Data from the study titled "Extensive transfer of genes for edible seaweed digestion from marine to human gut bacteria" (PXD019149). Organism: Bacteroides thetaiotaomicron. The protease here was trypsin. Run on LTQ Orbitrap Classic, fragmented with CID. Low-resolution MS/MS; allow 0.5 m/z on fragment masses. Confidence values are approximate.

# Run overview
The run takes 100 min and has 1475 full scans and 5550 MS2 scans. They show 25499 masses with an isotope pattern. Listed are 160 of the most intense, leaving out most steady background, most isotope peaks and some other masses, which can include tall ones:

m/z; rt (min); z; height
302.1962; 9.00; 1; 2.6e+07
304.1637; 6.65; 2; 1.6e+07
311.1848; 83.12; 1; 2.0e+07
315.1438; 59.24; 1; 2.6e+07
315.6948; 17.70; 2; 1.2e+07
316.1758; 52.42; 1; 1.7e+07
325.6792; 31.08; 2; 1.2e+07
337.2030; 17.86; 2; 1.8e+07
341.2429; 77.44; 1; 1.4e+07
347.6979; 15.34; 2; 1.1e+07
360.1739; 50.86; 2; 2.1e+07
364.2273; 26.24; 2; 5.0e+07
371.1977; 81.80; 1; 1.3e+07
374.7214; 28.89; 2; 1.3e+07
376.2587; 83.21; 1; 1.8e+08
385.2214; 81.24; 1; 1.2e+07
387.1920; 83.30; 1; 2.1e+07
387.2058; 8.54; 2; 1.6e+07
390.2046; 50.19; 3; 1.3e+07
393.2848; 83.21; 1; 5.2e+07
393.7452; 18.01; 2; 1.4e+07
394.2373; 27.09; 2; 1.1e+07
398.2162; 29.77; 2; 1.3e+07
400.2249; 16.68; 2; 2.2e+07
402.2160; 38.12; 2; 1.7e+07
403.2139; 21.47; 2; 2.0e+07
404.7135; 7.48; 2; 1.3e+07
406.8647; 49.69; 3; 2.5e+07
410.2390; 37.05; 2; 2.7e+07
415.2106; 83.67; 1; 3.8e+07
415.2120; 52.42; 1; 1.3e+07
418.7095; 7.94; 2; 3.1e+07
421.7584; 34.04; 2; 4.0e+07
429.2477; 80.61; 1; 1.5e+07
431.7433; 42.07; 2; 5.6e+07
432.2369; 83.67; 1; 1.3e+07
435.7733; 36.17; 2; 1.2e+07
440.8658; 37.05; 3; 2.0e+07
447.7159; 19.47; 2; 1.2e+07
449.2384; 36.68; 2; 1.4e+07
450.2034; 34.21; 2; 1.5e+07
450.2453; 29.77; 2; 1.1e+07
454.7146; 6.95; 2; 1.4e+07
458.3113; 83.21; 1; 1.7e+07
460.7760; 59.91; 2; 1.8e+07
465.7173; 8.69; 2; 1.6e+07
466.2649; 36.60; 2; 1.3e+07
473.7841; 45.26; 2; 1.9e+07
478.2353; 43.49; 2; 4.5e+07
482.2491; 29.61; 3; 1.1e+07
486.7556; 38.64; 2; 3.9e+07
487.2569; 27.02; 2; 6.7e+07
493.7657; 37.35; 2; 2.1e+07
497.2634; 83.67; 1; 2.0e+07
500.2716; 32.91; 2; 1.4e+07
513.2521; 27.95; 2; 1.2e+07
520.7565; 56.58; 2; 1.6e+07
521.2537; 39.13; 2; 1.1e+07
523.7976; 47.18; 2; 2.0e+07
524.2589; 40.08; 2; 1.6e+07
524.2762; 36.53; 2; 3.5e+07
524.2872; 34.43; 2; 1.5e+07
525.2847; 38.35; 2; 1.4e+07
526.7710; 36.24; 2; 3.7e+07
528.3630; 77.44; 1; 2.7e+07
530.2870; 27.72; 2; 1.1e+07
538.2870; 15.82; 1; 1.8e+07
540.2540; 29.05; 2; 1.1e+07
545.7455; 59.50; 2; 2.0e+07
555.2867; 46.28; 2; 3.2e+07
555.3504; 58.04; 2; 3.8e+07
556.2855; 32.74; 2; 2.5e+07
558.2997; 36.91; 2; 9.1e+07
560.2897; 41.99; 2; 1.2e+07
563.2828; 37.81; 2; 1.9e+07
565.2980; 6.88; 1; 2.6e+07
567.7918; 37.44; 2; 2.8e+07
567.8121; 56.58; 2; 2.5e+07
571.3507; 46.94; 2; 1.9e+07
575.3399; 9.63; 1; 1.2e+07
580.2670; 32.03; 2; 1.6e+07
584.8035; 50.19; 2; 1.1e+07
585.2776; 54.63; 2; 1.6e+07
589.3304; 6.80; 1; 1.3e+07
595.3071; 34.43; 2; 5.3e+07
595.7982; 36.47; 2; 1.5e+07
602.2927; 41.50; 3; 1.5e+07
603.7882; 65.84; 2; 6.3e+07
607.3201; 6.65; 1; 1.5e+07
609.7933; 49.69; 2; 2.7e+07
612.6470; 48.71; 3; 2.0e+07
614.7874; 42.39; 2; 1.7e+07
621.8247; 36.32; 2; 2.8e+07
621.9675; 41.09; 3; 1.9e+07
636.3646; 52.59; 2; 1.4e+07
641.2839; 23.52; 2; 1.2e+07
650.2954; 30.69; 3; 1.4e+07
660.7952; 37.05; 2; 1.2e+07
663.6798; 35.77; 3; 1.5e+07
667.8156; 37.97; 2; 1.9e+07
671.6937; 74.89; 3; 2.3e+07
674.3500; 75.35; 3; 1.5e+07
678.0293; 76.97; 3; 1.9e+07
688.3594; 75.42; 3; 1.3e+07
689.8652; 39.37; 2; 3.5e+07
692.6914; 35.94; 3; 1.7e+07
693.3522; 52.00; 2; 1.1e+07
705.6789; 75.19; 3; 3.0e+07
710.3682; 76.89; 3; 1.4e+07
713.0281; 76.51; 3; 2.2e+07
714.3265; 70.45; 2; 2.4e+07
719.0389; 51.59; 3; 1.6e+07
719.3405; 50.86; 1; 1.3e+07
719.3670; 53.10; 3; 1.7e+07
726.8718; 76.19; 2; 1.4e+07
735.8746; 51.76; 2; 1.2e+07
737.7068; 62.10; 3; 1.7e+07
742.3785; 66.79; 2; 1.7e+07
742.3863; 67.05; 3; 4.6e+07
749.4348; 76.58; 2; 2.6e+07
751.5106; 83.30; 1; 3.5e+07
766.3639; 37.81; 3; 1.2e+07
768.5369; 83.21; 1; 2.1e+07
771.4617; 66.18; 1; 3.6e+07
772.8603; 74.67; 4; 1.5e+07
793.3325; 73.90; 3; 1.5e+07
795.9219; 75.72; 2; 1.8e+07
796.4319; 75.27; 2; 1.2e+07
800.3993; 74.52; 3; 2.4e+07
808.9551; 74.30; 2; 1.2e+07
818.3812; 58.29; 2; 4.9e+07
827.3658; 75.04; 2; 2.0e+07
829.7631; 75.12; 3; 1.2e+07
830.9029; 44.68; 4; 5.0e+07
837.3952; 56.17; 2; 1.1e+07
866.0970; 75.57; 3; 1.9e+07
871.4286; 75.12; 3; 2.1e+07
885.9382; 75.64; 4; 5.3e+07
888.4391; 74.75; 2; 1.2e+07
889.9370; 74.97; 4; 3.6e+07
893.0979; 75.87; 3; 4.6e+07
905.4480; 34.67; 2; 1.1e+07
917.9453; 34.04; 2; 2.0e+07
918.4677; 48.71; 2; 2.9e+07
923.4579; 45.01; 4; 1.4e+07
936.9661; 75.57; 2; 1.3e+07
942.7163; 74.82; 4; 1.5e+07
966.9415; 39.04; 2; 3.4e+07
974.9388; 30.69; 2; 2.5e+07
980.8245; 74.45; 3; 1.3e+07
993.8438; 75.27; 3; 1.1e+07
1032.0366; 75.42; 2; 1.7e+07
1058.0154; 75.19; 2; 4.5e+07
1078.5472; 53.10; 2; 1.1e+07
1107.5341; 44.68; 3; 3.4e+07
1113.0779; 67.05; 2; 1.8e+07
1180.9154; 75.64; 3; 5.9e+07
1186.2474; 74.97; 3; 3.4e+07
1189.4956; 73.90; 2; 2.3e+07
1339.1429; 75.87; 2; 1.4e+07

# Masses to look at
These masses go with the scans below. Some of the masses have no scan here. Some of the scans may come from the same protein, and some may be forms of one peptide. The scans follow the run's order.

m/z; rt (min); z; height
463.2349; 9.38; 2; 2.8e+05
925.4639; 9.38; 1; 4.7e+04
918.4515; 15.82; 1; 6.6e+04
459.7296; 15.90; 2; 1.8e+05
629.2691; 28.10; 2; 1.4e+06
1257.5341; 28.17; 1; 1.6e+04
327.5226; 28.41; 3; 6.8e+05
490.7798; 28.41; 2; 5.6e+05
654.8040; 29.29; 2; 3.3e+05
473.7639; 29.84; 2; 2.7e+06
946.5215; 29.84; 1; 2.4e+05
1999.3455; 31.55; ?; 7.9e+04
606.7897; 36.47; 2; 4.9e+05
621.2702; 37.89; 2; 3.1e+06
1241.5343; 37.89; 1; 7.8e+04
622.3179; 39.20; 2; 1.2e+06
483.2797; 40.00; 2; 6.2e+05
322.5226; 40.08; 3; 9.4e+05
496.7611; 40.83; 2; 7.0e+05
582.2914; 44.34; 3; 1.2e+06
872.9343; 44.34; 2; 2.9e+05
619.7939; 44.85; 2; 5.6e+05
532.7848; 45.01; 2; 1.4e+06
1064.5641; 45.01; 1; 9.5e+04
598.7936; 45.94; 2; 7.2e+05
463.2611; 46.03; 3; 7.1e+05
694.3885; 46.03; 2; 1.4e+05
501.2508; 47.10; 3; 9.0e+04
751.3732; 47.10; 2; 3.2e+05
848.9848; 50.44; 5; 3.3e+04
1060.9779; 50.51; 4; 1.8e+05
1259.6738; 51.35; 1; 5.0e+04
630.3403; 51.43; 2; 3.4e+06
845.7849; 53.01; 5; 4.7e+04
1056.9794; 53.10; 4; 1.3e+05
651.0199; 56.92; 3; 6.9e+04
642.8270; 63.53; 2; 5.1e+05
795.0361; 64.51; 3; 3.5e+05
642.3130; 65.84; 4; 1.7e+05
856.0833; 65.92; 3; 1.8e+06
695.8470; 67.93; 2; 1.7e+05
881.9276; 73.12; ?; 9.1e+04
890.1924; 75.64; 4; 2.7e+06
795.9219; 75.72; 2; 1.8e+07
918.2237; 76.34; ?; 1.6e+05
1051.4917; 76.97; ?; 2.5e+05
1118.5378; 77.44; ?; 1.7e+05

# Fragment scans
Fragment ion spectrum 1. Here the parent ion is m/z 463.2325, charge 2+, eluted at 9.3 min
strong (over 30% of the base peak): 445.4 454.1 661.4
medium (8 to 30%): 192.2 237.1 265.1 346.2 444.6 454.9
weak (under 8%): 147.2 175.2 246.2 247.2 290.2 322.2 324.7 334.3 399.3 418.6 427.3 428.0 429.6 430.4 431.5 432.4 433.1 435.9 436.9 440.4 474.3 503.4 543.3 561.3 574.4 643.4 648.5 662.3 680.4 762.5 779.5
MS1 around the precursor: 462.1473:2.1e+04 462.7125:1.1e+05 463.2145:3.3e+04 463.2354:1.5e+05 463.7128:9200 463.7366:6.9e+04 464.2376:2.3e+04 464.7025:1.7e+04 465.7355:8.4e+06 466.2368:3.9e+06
Proposed peptides:
1. YTSAQEVK (99%)
Peak annotations: {"y1": 147.2, "a2": 237.1, "y2": 246.2, "b2-H2O": 247.2, "b2": 265.1, "b3-H2O": 334.3, "p-H2O 2+": 454.1, "y4": 503.4, "y5": 574.4, "y6-H2O": 643.4, "y6": 661.4, "b6": 680.4, "b7": 779.5}

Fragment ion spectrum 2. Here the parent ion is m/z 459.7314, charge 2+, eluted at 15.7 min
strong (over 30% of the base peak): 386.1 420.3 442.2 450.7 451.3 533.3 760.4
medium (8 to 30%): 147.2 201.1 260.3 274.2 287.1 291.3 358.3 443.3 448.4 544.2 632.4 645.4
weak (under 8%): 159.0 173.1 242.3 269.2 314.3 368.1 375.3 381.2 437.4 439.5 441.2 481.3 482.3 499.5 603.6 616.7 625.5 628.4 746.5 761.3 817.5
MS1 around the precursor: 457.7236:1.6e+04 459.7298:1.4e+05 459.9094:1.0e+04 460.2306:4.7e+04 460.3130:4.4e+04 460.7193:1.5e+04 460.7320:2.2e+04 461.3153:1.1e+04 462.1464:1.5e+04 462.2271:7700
Proposed peptides:
1. DGNVIESGK (99%)
Peak annotations: {"y1": 147.2, "b2": 173.1, "b3-H2O": 269.2, "y3-NH3": 274.2, "b3": 287.1, "y3": 291.3, "a4": 358.3, "b4-H2O": 368.1, "b4": 386.1, "y4": 420.3, "p-H2O 2+": 450.7, "b5-H2O": 481.3, "b5-NH3": 482.3, "y5": 533.3, "b6": 628.4, "y6": 632.4, "y7": 746.5}

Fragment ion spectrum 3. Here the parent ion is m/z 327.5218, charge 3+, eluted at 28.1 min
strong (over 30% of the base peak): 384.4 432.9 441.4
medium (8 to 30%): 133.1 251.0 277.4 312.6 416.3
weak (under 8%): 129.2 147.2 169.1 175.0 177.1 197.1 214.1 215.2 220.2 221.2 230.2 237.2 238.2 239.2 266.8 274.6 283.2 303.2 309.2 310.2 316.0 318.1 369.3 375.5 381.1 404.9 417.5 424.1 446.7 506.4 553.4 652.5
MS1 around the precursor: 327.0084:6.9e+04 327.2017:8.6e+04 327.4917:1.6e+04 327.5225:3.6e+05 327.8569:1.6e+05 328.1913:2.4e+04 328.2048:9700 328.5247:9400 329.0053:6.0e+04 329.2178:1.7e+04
Proposed peptides:
1. VNDVHLGVK (99%)
Peak annotations: {"b2-NH3": 197.1, "b2": 214.1, "y5 2+": 277.4, "b5 2+": 283.2, "y3": 303.2, "y7 2+": 384.4, "y4": 416.3, "y4 iso1": 417.5, "y8 2+": 441.4, "y5": 553.4, "y6": 652.5}

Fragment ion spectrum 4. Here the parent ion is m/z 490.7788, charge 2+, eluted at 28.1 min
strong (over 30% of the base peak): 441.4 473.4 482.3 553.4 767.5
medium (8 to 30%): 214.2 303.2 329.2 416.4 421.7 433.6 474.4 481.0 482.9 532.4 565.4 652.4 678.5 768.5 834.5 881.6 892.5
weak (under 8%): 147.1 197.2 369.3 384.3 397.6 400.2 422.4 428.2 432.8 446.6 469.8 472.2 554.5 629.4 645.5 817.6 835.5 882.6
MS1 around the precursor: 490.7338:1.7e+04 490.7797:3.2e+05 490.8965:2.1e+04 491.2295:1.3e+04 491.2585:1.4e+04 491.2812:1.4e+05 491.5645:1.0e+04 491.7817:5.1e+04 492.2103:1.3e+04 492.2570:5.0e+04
The same neutral mass as scan 3, at another charge and at about the same time. Shared peaks include scan 3's b2, y3, y4, y5, y6, y7 2+ and y8 2+.
Proposed peptides:
1. VNDVHLGVK (99%)
Peak annotations: {"y1": 147.1, "b2-NH3": 197.2, "b2": 214.2, "y3": 303.2, "b3": 329.2, "y7 2+": 384.3, "a4": 400.2, "y4": 416.4, "b4": 428.2, "y8 2+": 441.4, "p-H2O 2+": 482.3, "y5": 553.4, "y5 iso1": 554.5, "b5": 565.4, "y6": 652.4, "b6": 678.5, "y7": 767.5, "y7 iso1": 768.5, "b8-NH3": 817.6, "b8": 834.5, "b8 iso1": 835.5, "y8": 881.6, "y8 iso1": 882.6}

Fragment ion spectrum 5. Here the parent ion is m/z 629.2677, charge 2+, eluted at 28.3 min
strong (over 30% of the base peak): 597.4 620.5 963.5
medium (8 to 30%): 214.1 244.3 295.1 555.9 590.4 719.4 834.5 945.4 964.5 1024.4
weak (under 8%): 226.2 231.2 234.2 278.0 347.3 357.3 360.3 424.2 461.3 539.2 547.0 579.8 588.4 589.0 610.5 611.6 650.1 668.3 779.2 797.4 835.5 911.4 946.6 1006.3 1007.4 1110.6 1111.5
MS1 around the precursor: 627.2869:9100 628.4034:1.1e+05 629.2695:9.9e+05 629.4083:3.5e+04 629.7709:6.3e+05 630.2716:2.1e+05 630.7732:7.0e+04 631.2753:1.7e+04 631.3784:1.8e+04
Proposed peptides:
1. FM(ox)EDEENLSK (99%)
Peak annotations: {"y2": 234.2, "b2": 295.1, "y3": 347.3, "y6 2+": 360.3, "b3": 424.2, "y4": 461.3, "b4": 539.2, "y9 2+": 555.9, "y5": 590.4, "p-H2O 2+": 620.5, "b5": 668.3, "y6": 719.4, "b6-H2O": 779.2, "b6": 797.4, "y7": 834.5, "y7 iso1": 835.5, "b7": 911.4, "y8-H2O": 945.4, "y8-H2O iso1": 946.6, "y8": 963.5, "y8 iso1": 964.5, "b8-NH3": 1007.4, "b8": 1024.4, "y9": 1110.6, "b9": 1111.5}

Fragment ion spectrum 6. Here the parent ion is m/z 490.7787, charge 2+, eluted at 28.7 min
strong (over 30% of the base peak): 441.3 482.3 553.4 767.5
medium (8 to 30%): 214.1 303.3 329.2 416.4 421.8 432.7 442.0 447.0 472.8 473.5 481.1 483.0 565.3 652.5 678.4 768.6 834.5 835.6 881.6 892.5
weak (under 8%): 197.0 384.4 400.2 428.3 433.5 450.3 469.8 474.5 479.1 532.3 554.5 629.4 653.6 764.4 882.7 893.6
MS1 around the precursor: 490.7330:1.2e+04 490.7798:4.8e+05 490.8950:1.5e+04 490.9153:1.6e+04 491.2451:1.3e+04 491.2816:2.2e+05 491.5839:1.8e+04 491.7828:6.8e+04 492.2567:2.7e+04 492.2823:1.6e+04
Same precursor as scan 4. Recurring here: scan 4's y3, y4, y5, y6, y7, y7 2+, y8 and y8 2+.
Proposed peptides:
1. VNDVHLGVK (99%)
Peak annotations: {"b2-NH3": 197.0, "b2": 214.1, "y3": 303.3, "b3": 329.2, "y7 2+": 384.4, "a4": 400.2, "y4": 416.4, "b4": 428.3, "y8 2+": 441.3, "p-H2O 2+": 482.3, "y5": 553.4, "y5 iso1": 554.5, "b5": 565.3, "y6": 652.5, "y6 iso1": 653.6, "b6": 678.4, "y7": 767.5, "y7 iso1": 768.6, "b8": 834.5, "b8 iso1": 835.6, "y8": 881.6, "y8 iso1": 882.7}

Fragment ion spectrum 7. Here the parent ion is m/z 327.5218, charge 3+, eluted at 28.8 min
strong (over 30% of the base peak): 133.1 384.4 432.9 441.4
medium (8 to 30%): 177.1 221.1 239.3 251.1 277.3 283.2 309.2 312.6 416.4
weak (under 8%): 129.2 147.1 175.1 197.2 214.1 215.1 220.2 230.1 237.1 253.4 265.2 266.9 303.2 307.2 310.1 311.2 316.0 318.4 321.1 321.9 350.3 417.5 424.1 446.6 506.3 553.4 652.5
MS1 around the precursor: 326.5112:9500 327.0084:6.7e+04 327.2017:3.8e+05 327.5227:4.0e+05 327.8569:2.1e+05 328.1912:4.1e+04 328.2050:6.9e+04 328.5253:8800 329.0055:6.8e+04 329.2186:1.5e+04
Same precursor as scan 3. Shared peaks include scan 3's b5 2+, y3, y4, y5, y5 2+, y6, y7 2+ and y8 2+.
Proposed peptides:
1. VNDVHLGVK (99%)
Peak annotations: {"b2-NH3": 197.2, "b2": 214.1, "y5 2+": 277.3, "b5 2+": 283.2, "y3": 303.2, "y7 2+": 384.4, "y4": 416.4, "y4 iso1": 417.5, "y8 2+": 441.4, "y5": 553.4, "y6": 652.5}

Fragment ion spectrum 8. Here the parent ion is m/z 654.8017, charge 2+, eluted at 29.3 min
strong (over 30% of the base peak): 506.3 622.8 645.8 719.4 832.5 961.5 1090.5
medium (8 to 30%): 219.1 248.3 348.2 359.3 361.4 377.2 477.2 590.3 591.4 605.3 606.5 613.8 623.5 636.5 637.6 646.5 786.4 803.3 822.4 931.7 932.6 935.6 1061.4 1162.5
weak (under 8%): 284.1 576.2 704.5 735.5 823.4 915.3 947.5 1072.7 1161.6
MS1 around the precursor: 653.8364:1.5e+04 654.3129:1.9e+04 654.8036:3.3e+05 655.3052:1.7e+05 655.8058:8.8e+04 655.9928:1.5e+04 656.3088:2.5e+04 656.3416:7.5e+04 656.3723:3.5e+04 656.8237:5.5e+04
Proposed peptides:
1. M(ox)AEELNVEETK (99%)
Peak annotations: {"b2": 219.1, "y2": 248.3, "b3": 348.2, "y3-H2O": 359.3, "y3": 377.2, "b4": 477.2, "y4": 506.3, "b5": 590.3, "b5 iso1": 591.4, "y5": 605.3, "y5 iso1": 606.5, "p-H2O 2+": 645.8, "b6": 704.5, "y6": 719.4, "b7-NH3": 786.4, "b7": 803.3, "y7": 832.5, "b8-NH3": 915.3, "y8": 961.5, "b9": 1061.4, "y9-H2O": 1072.7, "y9": 1090.5, "y10": 1161.6, "b10": 1162.5}

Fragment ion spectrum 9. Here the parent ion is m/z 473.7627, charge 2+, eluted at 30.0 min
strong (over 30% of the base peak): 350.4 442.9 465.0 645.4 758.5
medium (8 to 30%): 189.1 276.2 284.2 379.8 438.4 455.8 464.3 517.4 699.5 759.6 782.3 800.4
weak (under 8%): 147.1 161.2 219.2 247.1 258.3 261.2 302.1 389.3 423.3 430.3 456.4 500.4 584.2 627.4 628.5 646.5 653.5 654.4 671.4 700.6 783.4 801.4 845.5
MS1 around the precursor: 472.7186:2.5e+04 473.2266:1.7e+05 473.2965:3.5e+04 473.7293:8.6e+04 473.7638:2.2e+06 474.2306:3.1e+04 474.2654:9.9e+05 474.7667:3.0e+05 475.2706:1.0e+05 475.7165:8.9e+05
Proposed peptides:
1. TSLQQLEK (99%)
Peak annotations: {"y1": 147.1, "a2": 161.2, "b2": 189.1, "y2": 276.2, "b3-H2O": 284.2, "b3": 302.1, "y6 2+": 379.8, "y3": 389.3, "y7 2+": 423.3, "b4": 430.3, "p-H2O 2+": 465.0, "y4": 517.4, "y5-H2O": 627.4, "y5": 645.4, "y5 iso1": 646.5, "b6-H2O": 653.5, "b6": 671.4, "y6": 758.5, "y6 iso1": 759.6, "b7-H2O": 782.3, "b7": 800.4, "b7 iso1": 801.4, "y7": 845.5}

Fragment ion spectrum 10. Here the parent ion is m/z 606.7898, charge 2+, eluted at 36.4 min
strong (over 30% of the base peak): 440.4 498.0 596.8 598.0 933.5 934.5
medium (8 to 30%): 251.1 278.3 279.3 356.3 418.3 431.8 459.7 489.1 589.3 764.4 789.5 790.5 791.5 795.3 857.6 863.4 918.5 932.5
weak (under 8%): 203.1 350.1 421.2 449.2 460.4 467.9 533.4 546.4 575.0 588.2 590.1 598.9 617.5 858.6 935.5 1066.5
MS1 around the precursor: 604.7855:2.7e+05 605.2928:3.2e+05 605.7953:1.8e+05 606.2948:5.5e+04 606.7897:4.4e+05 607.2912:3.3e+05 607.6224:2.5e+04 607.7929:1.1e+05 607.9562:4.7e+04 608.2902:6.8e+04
Proposed peptides:
1. FMAVM(ox)AQN(deam)GVK (95%)
Peak annotations: {"a2": 251.1, "b3": 350.1, "y4": 418.3, "a4": 421.2, "b4": 449.2, "y9 2+": 467.9, "y10 2+": 533.4, "y5": 546.4, "p-H2O 2+": 598.0, "y7": 764.4, "b7": 795.3, "y8": 863.4, "y9": 934.5, "y9 iso1": 935.5, "b10": 1066.5}

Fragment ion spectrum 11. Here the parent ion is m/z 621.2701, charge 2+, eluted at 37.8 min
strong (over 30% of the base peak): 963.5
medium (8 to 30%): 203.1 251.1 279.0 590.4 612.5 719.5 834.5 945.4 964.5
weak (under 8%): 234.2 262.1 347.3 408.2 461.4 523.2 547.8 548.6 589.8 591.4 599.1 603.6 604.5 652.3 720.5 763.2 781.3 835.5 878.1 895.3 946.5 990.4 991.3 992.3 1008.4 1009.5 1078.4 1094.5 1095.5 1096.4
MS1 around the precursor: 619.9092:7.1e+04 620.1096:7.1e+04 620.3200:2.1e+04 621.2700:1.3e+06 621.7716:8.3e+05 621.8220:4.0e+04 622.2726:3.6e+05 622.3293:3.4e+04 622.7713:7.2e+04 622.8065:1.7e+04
Relative to scan 5, this peptide measures about 16.00 Da lighter. The peaks in common include that scan's y2, y3, y4, y5, y6, y7 and y8. Moved by the same mass: scan 5's b2 to 279.0, b3 to 408.2, b4 to 523.2, b5 to 652.3, b6 to 781.3.
Proposed peptides:
1. FMEDEENLSK (99%)
Peak annotations: {"y2": 234.2, "a2": 251.1, "b2": 279.0, "y3": 347.3, "b3": 408.2, "y4": 461.4, "b4": 523.2, "y9 2+": 547.8, "y5": 590.4, "y5 iso1": 591.4, "p-H2O 2+": 612.5, "b5": 652.3, "y6": 719.5, "y6 iso1": 720.5, "b6": 781.3, "y7": 834.5, "y7 iso1": 835.5, "y8-H2O": 945.4, "y8": 963.5, "y8 iso1": 964.5, "b8-H2O": 990.4, "b8-NH3": 991.3, "b8-NH3 iso1": 992.3, "b8": 1008.4, "b8 iso1": 1009.5, "b9-NH3": 1078.4, "y9": 1094.5, "b9": 1095.5, "b9 iso1": 1096.4}

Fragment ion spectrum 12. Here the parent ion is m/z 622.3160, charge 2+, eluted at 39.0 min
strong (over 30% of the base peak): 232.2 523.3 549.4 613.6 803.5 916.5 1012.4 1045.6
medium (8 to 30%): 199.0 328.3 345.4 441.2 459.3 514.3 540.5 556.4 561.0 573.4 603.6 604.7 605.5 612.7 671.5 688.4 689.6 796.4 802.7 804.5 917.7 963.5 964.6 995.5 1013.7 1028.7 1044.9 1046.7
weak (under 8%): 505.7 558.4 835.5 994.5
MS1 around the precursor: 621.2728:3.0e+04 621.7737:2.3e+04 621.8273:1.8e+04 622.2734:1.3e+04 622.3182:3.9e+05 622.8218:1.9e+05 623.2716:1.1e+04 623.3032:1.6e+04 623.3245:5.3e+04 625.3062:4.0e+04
Proposed peptides:
1. GEVRNARDNGR (35%)
Peak annotations: {"y2": 232.2, "y3-H2O": 328.3, "b5": 556.4, "p-H2O 2+": 613.6, "y6": 688.4, "y6 iso1": 689.6, "b9-H2O": 994.5, "b9-NH3": 995.5, "b9": 1012.4}

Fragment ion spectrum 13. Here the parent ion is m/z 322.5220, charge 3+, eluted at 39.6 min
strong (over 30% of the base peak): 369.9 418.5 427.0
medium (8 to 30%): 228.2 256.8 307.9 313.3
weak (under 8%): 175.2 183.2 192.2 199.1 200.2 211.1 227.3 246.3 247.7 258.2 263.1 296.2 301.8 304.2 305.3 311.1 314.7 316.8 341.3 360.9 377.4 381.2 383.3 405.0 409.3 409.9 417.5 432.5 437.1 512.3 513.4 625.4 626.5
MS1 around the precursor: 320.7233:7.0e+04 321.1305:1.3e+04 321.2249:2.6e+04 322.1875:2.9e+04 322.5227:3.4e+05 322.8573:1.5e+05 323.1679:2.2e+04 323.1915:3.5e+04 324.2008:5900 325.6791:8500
Proposed peptides:
1. LNLLEHAR (99%)
Peak annotations: {"y3 2+": 192.2, "b2-NH3": 211.1, "b2": 228.2, "y4 2+": 256.8, "y5 2+ or a3": 313.3, "b3": 341.3, "y6 2+": 369.9, "y3": 383.3, "y7 2+": 427.0, "y4": 512.3, "y4 iso1": 513.4, "y5": 625.4, "y5 iso1": 626.5}

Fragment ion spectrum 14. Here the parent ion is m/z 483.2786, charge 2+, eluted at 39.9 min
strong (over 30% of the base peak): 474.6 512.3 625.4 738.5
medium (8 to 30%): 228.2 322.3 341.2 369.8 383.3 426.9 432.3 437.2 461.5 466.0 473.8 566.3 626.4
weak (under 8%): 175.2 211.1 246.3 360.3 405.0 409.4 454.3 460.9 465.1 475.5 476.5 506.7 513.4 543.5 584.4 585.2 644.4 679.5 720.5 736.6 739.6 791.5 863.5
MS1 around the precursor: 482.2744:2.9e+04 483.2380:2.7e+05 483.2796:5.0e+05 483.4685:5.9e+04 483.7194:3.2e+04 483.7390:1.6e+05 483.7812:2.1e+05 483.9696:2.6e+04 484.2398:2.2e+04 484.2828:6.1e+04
The same neutral mass as scan 13, in a different charge state and at about the same time. The peaks in common include that scan's b2, b3, y3, y4, y5, y6 2+ and y7 2+.
Proposed peptides:
1. LNLLEHAR (99%)
Peak annotations: {"y1": 175.2, "b2-NH3": 211.1, "b2": 228.2, "y2": 246.3, "b3": 341.2, "y6 2+": 369.8, "y3": 383.3, "y7 2+": 426.9, "b4": 454.3, "p-H2O 2+": 474.6, "y4": 512.3, "y4 iso1": 513.4, "y5": 625.4, "y5 iso1": 626.4, "y6": 738.5, "y6 iso1": 739.6, "b7": 791.5}

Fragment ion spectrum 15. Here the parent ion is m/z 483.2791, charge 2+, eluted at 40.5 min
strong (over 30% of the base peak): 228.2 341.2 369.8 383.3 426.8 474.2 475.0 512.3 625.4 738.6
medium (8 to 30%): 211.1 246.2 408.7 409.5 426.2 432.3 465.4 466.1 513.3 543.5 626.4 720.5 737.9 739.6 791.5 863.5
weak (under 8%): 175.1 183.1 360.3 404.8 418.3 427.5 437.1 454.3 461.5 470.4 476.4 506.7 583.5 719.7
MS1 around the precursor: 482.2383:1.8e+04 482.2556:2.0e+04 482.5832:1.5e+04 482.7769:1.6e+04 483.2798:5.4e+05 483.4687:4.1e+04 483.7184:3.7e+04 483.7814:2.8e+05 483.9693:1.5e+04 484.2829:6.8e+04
The same neutral mass as scan 13, at another charge. Recurring here: scan 13's b2, b3, y3, y4, y5, y6 2+ and y7 2+.
Proposed peptides:
1. LNLLEHAR (99%)
Peak annotations: {"y1": 175.1, "b2-NH3": 211.1, "b2": 228.2, "y2": 246.2, "b3": 341.2, "y6 2+": 369.8, "y3": 383.3, "y7 2+": 426.8, "b4-NH3": 437.1, "b4": 454.3, "p-H2O 2+": 474.2, "y4": 512.3, "y4 iso1": 513.3, "b5": 583.5, "y5": 625.4, "y5 iso1": 626.4, "b6": 720.5, "y6": 738.6, "y6 iso1": 739.6, "b7": 791.5}

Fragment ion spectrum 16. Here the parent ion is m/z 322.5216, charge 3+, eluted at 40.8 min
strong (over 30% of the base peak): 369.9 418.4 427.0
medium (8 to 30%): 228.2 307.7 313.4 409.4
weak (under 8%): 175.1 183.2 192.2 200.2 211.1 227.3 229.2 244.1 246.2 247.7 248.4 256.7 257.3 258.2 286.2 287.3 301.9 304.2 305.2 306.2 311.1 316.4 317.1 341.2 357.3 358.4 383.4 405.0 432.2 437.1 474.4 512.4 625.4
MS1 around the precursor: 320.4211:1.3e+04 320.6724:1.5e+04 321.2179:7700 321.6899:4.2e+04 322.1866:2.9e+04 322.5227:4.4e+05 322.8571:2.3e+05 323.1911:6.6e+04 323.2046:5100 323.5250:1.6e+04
Same neutral mass as scan 14, in a different charge state. Shared peaks include scan 14's b3, y3, y4, y5, y6 2+ and y7 2+.
Proposed peptides:
1. LNLLEHAR (99%)
Peak annotations: {"b2-NH3": 211.1, "y4 2+": 256.7, "y5 2+ or a3": 313.4, "b3": 341.2, "y6 2+": 369.9, "y3": 383.4, "y7 2+": 427.0, "y4": 512.4, "y5": 625.4}

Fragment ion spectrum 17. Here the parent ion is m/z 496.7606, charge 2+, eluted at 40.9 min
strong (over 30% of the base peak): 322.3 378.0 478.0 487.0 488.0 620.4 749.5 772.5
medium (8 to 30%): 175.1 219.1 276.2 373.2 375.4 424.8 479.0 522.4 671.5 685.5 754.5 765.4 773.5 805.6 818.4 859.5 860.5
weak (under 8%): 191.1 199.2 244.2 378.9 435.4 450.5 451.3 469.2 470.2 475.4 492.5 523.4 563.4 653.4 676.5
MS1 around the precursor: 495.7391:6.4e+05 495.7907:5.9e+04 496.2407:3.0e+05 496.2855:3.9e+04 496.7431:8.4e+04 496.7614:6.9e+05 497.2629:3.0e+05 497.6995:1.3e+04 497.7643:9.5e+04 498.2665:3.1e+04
Proposed peptides:
1. SGVEQGIFR (99%)
Peak annotations: {"y1": 175.1, "b3": 244.2, "y2": 322.3, "b4": 373.2, "y6 2+": 375.4, "y7 2+": 424.8, "y3": 435.4, "y4-NH3": 475.4, "y4": 492.5, "y5": 620.4, "b7-H2O": 653.4, "b7": 671.5, "y6": 749.5, "b8": 818.4}

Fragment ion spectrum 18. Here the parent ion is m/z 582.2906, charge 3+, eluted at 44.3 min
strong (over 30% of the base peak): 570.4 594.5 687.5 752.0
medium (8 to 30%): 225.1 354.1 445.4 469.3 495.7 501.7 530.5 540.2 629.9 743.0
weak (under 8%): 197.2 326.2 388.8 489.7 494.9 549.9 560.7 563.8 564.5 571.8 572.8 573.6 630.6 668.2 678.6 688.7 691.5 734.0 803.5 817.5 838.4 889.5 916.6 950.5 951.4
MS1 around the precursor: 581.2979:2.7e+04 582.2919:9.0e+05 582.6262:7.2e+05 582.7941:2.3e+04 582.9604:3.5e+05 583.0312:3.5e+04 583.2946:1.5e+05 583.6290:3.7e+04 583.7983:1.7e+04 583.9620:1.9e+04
Proposed peptides:
1. ELEDAQAVIEEQKDK (99%)
Peak annotations: {"b2-H2O": 225.1, "b3-H2O or y9 3+": 354.1, "y6 2+": 388.8, "y7 2+": 445.4, "b4-H2O": 469.3, "y8 2+": 494.9, "y13-H2O 3+": 495.7, "y13 3+": 501.7, "y9 2+": 530.5, "b5-H2O": 540.2, "y10 2+": 594.5, "y11 2+": 629.9, "y12 2+": 687.5, "y13 2+": 752.0, "y7": 889.5}

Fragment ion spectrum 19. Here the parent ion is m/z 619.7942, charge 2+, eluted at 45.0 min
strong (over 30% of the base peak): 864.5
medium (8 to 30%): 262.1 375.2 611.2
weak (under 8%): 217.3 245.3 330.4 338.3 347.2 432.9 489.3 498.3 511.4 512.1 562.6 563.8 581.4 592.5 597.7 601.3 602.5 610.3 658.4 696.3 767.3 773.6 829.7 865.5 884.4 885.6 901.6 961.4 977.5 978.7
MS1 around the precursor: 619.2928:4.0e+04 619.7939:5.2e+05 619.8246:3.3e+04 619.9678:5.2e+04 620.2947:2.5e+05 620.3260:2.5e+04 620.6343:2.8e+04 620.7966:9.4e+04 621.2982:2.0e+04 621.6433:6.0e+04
Proposed peptides:
1. FNIPADNEYR (99%)
Peak annotations: {"b2-NH3": 245.3, "b2": 262.1, "b3": 375.2, "y7 2+": 432.9, "y8 2+": 489.3, "y4": 581.4, "y6": 767.3, "y7": 864.5, "y7 iso1": 865.5, "b8-NH3": 884.4, "b8-NH3 iso1": 885.6, "y8": 977.5, "y8 iso1": 978.7}

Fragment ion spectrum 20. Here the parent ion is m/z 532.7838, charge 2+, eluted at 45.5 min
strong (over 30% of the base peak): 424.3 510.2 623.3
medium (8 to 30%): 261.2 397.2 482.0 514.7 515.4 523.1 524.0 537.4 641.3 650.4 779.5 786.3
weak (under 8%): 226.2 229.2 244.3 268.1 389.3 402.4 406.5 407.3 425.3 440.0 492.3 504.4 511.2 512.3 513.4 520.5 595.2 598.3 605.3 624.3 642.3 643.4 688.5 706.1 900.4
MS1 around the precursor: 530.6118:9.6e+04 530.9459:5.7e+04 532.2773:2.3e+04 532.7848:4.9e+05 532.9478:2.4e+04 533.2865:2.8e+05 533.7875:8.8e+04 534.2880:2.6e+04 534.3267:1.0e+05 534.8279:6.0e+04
Proposed peptides:
1. EGVELIYNK (99%)
Peak annotations: {"y2": 261.2, "b3-H2O": 268.1, "b4-H2O": 397.2, "y3-NH3": 407.3, "y3": 424.3, "y3 iso1": 425.3, "p-H2O 2+": 524.0, "y4": 537.4, "b6": 641.3, "b6 iso1": 642.3, "y5": 650.4, "y6": 779.5, "b7-H2O": 786.3, "b8-H2O": 900.4}

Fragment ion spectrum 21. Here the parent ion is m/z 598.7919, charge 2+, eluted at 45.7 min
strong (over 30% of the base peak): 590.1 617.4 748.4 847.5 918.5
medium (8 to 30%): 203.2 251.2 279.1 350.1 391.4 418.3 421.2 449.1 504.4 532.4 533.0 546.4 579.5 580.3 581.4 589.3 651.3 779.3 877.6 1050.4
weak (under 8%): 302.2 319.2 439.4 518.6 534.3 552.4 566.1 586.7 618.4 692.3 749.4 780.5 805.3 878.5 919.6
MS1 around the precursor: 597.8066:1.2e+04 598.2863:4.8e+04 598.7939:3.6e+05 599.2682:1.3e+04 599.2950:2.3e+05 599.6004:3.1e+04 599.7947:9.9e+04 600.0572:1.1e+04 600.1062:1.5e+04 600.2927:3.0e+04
Relative to scan 10, this peptide measures about 16.00 Da lighter. Recurring here: that scan's b3, b4, y4 and y5. Moved by the same mass: scan 10's b7 to 779.3, b10 to 1050.4, y7 to 748.4, y8 to 847.5, y9 to 918.5.
Proposed peptides:
1. FMAVMAQN(deam)GVK (95%)
Peak annotations: {"a2": 251.2, "b2": 279.1, "b3": 350.1, "y4": 418.3, "a4": 421.2, "b4": 449.1, "y5": 546.4, "a5": 552.4, "b5": 580.3, "b5 iso1": 581.4, "p-H2O 2+": 590.1, "y6": 617.4, "y6 iso1": 618.4, "b6": 651.3, "y7": 748.4, "y7 iso1": 749.4, "b7": 779.3, "b7 iso1": 780.5, "y8": 847.5, "y9": 918.5, "y9 iso1": 919.6, "b10": 1050.4}

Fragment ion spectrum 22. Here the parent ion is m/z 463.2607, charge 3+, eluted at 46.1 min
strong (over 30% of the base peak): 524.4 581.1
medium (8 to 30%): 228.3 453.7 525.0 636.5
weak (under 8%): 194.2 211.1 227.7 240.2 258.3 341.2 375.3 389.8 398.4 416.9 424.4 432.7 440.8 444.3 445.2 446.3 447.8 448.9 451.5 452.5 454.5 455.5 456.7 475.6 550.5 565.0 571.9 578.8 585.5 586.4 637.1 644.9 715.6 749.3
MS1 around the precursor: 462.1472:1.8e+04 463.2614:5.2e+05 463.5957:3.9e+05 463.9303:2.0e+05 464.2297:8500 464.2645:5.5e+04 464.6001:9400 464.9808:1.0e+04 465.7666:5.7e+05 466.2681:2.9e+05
Proposed peptides:
1. VQIPGYQDALRK (90%)
Peak annotations: {"b2-NH3": 211.1, "b2": 228.3, "b3": 341.2, "y9 2+": 524.4, "y10 2+": 581.1, "y11 2+": 644.9}

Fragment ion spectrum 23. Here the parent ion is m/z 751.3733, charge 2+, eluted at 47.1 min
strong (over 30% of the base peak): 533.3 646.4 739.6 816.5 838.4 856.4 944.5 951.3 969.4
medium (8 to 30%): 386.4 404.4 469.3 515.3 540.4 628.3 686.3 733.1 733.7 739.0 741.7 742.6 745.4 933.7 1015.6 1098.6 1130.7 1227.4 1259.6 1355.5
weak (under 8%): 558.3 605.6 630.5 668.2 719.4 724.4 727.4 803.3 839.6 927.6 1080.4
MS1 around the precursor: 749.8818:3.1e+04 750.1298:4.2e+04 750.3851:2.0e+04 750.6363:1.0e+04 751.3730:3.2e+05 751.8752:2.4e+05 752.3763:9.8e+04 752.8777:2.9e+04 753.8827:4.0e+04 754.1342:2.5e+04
Proposed peptides:
1. ELEDAQAVIEEQK (99%)
Peak annotations: {"y3": 404.4, "b4-H2O": 469.3, "y4-H2O": 515.3, "y4": 533.3, "b5-H2O": 540.4, "b5": 558.3, "y5-H2O": 628.3, "y11 2+": 630.5, "y5": 646.4, "b6": 686.3, "y6-H2O": 727.4, "y6": 745.4, "y7": 816.5, "b8-H2O": 838.4, "b8": 856.4, "y8-NH3": 927.6, "y8": 944.5, "b9": 969.4, "y9": 1015.6, "b10": 1098.6, "y10": 1130.7, "y11": 1259.6}

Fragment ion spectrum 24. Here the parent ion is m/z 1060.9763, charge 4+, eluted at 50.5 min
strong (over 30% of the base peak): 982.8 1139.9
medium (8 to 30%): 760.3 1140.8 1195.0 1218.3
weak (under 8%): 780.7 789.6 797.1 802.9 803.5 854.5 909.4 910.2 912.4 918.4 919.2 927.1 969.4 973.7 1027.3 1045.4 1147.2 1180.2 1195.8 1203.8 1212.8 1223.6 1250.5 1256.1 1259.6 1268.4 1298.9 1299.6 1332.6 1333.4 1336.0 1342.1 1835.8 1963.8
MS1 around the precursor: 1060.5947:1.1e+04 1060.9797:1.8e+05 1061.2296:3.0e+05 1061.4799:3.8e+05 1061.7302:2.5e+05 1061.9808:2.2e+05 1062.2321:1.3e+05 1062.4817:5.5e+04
Proposed peptides:
1. M(ox)AEELNVEETKDTAEEQPQDDQAEEAAPLTHEEQLEK (90%)
Peak annotations: {"y20 3+": 760.3, "b14 2+": 789.6, "b7": 803.5, "y7": 912.4, "b16 2+": 918.4, "b17 2+": 982.8, "y20 2+": 1139.9, "y21-NH3 2+ or y21-H2O 2+": 1195.0, "y21 2+": 1203.8, "y32 3+": 1218.3, "y10": 1223.6, "y22 2+": 1268.4, "y34 3+": 1298.9, "y23 2+": 1332.6, "b16": 1835.8, "b17": 1963.8}

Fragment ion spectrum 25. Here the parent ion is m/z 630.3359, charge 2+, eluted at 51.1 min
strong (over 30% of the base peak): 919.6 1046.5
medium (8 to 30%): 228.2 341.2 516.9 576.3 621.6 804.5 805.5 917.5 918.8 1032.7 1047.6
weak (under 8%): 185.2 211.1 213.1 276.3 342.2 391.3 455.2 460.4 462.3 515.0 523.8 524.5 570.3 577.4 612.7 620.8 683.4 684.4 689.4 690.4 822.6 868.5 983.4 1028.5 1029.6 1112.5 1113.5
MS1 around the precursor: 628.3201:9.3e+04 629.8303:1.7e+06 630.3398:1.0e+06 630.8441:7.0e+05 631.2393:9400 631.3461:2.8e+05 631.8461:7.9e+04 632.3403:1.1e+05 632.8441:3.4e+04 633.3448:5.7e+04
Proposed peptides:
1. IVELDLNADEK via the M+1 peak (90%)
Peak annotations: {"a2": 185.2, "b2": 213.1, "y2": 276.3, "b3": 342.2, "y3": 391.3, "b4": 455.2, "y4": 462.3, "y9 2+": 523.8, "b5": 570.3, "y5": 576.3, "y5 iso1": 577.4, "p-H2O 2+": 620.8, "b6": 683.4, "b6 iso1": 684.4, "y6": 689.4, "y6 iso1": 690.4, "y7": 804.5, "y7 iso1": 805.5, "b8": 868.5, "y8": 917.5, "y9": 1046.5, "y9 iso1": 1047.6, "b10": 1112.5, "b10 iso1": 1113.5}

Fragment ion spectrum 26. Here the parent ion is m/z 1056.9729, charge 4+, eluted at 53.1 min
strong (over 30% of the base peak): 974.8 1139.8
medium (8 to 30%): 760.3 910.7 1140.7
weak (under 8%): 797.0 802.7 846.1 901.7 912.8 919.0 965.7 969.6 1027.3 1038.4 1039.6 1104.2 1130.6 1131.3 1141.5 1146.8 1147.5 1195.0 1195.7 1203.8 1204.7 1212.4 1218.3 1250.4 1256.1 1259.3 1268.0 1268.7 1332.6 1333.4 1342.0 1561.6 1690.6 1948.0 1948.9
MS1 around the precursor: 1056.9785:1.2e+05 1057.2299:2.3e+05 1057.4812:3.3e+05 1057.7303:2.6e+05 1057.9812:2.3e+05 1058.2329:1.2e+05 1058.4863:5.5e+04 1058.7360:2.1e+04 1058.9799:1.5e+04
Compared with scan 24, this peptide measures about 16.01 Da lighter. Recurring here: scan 24's y20 2+, y20 3+ and y21 2+. Moved by the same mass, divided by the ion's charge: scan 24's b16 2+ to 910.7, b17 to 1948.0, b17 2+ to 974.8.
Proposed peptides:
1. MAEELNVEETKDTAEEQPQDDQAEEAAPLTHEEQLEK (90%)
Peak annotations: {"y20 3+": 760.3, "b16 2+": 910.7, "y17 2+": 969.6, "b17 2+": 974.8, "y20 2+": 1139.8, "y21 2+": 1203.8, "b14": 1561.6, "b17": 1948.0, "b17 iso1": 1948.9}

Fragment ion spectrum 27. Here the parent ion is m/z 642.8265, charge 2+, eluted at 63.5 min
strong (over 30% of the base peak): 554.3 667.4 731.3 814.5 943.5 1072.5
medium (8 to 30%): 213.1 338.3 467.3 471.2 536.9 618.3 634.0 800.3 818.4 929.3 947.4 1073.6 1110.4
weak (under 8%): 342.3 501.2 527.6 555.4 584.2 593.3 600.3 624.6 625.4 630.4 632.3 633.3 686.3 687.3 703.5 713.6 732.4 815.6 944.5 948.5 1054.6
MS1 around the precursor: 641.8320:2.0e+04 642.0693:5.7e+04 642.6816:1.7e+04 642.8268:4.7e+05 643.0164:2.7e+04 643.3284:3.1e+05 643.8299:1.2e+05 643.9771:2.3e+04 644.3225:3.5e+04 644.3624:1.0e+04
Proposed peptides:
1. VLEEFISEYR (99%)
Peak annotations: {"b2": 213.1, "y2": 338.3, "b3": 342.3, "y3": 467.3, "b4": 471.2, "y8 2+": 536.9, "y4": 554.3, "y4 iso1": 555.4, "y9 2+": 593.3, "b5-H2O": 600.3, "b5": 618.3, "p-H2O 2+": 634.0, "y5": 667.4, "a6": 703.5, "b6-H2O": 713.6, "b6": 731.3, "b6 iso1": 732.4, "b7-H2O": 800.3, "y6": 814.5, "y6 iso1": 815.6, "b7": 818.4, "b8-H2O": 929.3, "y7": 943.5, "y7 iso1": 944.5, "b8": 947.4, "b8 iso1": 948.5, "y8-H2O": 1054.6, "y8": 1072.5, "y8 iso1": 1073.6, "b9": 1110.4}

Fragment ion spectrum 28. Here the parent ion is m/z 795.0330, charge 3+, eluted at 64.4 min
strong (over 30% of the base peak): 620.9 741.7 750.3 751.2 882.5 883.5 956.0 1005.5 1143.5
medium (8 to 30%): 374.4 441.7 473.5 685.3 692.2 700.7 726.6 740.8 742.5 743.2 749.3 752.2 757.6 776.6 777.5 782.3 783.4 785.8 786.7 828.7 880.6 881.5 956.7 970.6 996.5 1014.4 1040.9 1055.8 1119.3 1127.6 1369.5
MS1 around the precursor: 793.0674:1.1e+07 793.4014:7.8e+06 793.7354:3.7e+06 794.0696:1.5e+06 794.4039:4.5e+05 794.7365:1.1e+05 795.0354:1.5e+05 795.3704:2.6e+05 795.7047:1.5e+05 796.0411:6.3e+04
Proposed peptides:
1. AGNDNGN(deam)VGDVEPEWAGNLVAQR (55%)
2. AGNDN(deam)GNVGDVEPEWAGNLVAQR (25%)
3. AGN(deam)DNGNVGDVEPEWAGNLVAQR (5%)
Positional isomers that this scan does not fully resolve.
Peak annotations (best match): {"y3": 374.4, "y4": 473.5, "y11 2+ or b13 2+": 620.9, "y12 2+ or b14 2+": 685.3, "y6": 700.7, "b8": 743.2, "y7": 757.6, "b9-H2O": 782.3, "b9-NH3 or y14-H2O 2+": 783.4, "y8": 828.7, "b19 2+": 956.0, "y18 2+": 956.7, "b20 2+": 1005.5, "b11 or y9": 1014.4, "b21 2+": 1040.9, "y10 or b12": 1143.5, "b14": 1369.5}

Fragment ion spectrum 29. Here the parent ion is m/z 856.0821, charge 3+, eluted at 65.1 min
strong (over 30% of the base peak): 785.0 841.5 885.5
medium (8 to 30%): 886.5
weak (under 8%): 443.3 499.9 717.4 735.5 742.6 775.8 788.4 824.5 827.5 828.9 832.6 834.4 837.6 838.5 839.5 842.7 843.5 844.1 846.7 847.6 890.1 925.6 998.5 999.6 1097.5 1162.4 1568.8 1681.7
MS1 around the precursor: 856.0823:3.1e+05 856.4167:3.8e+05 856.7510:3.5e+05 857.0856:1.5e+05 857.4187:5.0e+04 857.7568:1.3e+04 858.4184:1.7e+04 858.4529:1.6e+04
Proposed peptides:
1. DQPLDTDYHEAIAVIPAPSEEQK (90%)
Peak annotations: {"y8 2+": 443.3, "y9 2+": 499.9, "y6": 717.4, "b13 2+": 735.5, "b14 2+": 785.0, "y7": 788.4, "b15-H2O 2+": 832.6, "b15 2+": 841.5, "y8": 885.5, "y8 iso1": 886.5, "b16 2+": 890.1, "b17 2+": 925.6, "y9": 998.5, "y9 iso1": 999.6, "y21 2+": 1162.4, "b14": 1568.8, "b15": 1681.7}

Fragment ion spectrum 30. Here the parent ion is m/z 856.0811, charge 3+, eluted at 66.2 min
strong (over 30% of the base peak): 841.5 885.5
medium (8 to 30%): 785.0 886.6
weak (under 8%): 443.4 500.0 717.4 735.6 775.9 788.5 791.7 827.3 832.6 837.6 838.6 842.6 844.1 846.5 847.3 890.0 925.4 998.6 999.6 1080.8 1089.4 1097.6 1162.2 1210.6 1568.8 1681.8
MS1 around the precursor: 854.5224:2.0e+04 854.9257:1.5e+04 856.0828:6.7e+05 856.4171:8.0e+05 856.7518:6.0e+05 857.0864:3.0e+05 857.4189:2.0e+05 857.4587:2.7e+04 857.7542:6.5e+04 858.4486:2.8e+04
The same precursor as scan 29. The peaks in common include scan 29's b14 2+, b15, b15 2+, b17 2+, y6, y8, y8 2+ and y9.
Proposed peptides:
1. DQPLDTDYHEAIAVIPAPSEEQK (90%)
Peak annotations: {"y8 2+": 443.4, "y6": 717.4, "b13 2+": 735.6, "b14 2+": 785.0, "b15-H2O 2+": 832.6, "b15 2+": 841.5, "y8": 885.5, "y8 iso1": 886.6, "b17 2+": 925.4, "y9": 998.6, "y9 iso1": 999.6, "b14": 1568.8, "b15": 1681.8}

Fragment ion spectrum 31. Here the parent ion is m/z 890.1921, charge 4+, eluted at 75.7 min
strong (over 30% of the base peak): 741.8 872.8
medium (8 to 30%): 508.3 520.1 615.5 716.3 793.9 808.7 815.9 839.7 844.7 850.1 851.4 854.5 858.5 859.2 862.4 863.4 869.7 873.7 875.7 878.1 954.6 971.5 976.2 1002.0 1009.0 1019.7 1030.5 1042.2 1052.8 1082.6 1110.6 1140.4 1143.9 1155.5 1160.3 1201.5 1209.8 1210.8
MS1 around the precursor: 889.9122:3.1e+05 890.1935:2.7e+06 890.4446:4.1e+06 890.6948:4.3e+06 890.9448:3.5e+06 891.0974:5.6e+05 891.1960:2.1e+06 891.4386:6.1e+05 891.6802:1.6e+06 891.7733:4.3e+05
Proposed peptides: no reliable match

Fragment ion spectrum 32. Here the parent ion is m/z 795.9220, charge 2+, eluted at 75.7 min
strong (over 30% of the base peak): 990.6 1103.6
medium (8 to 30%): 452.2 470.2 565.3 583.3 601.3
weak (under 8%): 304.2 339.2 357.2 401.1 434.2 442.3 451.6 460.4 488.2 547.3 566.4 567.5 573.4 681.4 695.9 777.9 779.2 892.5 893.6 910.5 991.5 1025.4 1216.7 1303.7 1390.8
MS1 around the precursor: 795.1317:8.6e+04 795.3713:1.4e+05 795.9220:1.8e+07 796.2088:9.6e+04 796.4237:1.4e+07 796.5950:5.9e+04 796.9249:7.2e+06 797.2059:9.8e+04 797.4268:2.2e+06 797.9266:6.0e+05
Proposed peptides:
1. SISSILPVIDDFER (99%)
Peak annotations: {"b4-H2O": 357.2, "b5-H2O": 470.2, "b5": 488.2, "b6-H2O": 583.3, "b6": 601.3, "y5": 681.4, "y12 2+": 695.9, "b9-H2O": 892.5, "b9": 910.5, "y8": 990.6, "y8 iso1": 991.5, "y9": 1103.6, "y10": 1216.7}

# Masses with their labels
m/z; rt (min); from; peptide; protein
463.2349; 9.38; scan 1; YTSAQEVK; beta-fructofuranosidase (A0A139KIX5)
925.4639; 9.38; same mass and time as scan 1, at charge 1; YTSAQEVK; beta-fructofuranosidase (A0A139KIX5)
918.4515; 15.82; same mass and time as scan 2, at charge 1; DGNVIESGK; beta-fructofuranosidase (A0A139KIX5)
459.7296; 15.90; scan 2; DGNVIESGK; beta-fructofuranosidase (A0A139KIX5)
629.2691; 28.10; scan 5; FM(ox)EDEENLSK; V-type ATP synthase subunit D (A0A7J5JZX2)
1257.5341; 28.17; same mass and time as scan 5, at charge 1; FM(ox)EDEENLSK; V-type ATP synthase subunit D (A0A7J5JZX2)
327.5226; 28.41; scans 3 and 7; VNDVHLGVK; V-type ATP synthase subunit D (A0A7J5JZX2)
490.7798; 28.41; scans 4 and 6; VNDVHLGVK; V-type ATP synthase subunit D (A0A7J5JZX2)
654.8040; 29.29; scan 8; M(ox)AEELNVEETK; grpE
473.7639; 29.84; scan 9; TSLQQLEK; V-type ATP synthase subunit D (A0A7J5JZX2)
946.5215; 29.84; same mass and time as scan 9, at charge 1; TSLQQLEK; V-type ATP synthase subunit D (A0A7J5JZX2)
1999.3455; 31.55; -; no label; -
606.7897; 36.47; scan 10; FMAVM(ox)AQN(deam)GVK; grpE
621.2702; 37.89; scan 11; FMEDEENLSK; V-type ATP synthase subunit D (A0A7J5JZX2)
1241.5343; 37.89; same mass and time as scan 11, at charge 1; FMEDEENLSK; V-type ATP synthase subunit D (A0A7J5JZX2)
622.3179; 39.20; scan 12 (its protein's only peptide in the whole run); GEVRNARDNGR (only a guess); Integrase (Q8A319), if the peptide is right (rests on one peptide)
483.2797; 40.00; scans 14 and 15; LNLLEHAR; V-type ATP synthase subunit D (A0A7J5JZX2)
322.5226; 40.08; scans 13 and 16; LNLLEHAR; V-type ATP synthase subunit D (A0A7J5JZX2)
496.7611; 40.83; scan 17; SGVEQGIFR; Transcriptional regulator (A0A0P0F5C5)
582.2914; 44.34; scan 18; ELEDAQAVIEEQKDK; grpE
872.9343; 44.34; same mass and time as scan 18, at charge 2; ELEDAQAVIEEQKDK; grpE
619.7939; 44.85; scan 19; FNIPADNEYR; beta-fructofuranosidase (A0A139KIX5)
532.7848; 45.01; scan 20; EGVELIYNK; grpE
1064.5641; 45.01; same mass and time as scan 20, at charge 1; EGVELIYNK; grpE
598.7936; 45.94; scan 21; FMAVMAQN(deam)GVK; grpE
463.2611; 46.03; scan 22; VQIPGYQDALRK; V-type ATP synthase subunit D (A0A7J5JZX2)
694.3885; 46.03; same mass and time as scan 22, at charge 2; VQIPGYQDALRK; V-type ATP synthase subunit D (A0A7J5JZX2)
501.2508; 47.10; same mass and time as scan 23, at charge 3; ELEDAQAVIEEQK; grpE
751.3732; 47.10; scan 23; ELEDAQAVIEEQK; grpE
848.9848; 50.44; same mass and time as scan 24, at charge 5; M(ox)AEELNVEETKDTAEEQPQDDQAEEAAPLTHEEQLEK; grpE
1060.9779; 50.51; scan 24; M(ox)AEELNVEETKDTAEEQPQDDQAEEAAPLTHEEQLEK; grpE
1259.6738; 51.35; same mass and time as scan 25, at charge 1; IVELDLNADEK via the M+1 peak; mdh
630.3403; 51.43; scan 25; IVELDLNADEK via the M+1 peak; mdh
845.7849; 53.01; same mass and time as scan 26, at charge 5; MAEELNVEETKDTAEEQPQDDQAEEAAPLTHEEQLEK; grpE
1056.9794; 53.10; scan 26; MAEELNVEETKDTAEEQPQDDQAEEAAPLTHEEQLEK; grpE
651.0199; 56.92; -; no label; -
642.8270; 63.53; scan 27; VLEEFISEYR; Transcriptional regulator (A0A0P0F5C5)
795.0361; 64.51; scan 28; AGNDNGN(deam)VGDVEPEWAGNLVAQR (site uncertain); beta-fructofuranosidase (A0A139KIX5)
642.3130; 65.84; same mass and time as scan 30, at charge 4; DQPLDTDYHEAIAVIPAPSEEQK; grpE
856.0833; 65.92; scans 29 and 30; DQPLDTDYHEAIAVIPAPSEEQK; grpE
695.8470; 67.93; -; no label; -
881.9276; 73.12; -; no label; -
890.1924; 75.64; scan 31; no label; -
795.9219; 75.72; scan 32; SISSILPVIDDFER; grpE
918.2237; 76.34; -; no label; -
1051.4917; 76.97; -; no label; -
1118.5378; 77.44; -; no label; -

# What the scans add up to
- Scans 1, 2, 19 and 28: 4 peptides of beta-fructofuranosidase (DW780_26115, A0A139KIX5). These scans cover residues 324-346, 367-374, 379-387 and 463-472 of its 523 residues.
- Scans 3, 4, 5, 6, 7, 9, 11, 13, 14, 15, 16 and 22: 5 peptides of V-type ATP synthase subunit D (GAN75_08570, A0A7J5JZX2). These scans cover residues 10-17, 78-86, 139-146, 159-170 and 174-183 of its 201 residues.
- Scans 8, 10, 18, 20, 21, 23, 24, 26, 29, 30 and 32: 8 peptides of Protein GrpE (grpE, Q8A8C4). These scans cover residues 9-60, 90-103, 119-138 and 144-166 of its 193 residues.
- Scans 17 and 27: 2 peptides of Transcriptional regulator (kstR2_2, A0A0P0F5C5). These scans cover residues 139-147 and 200-209 of its 216 residues.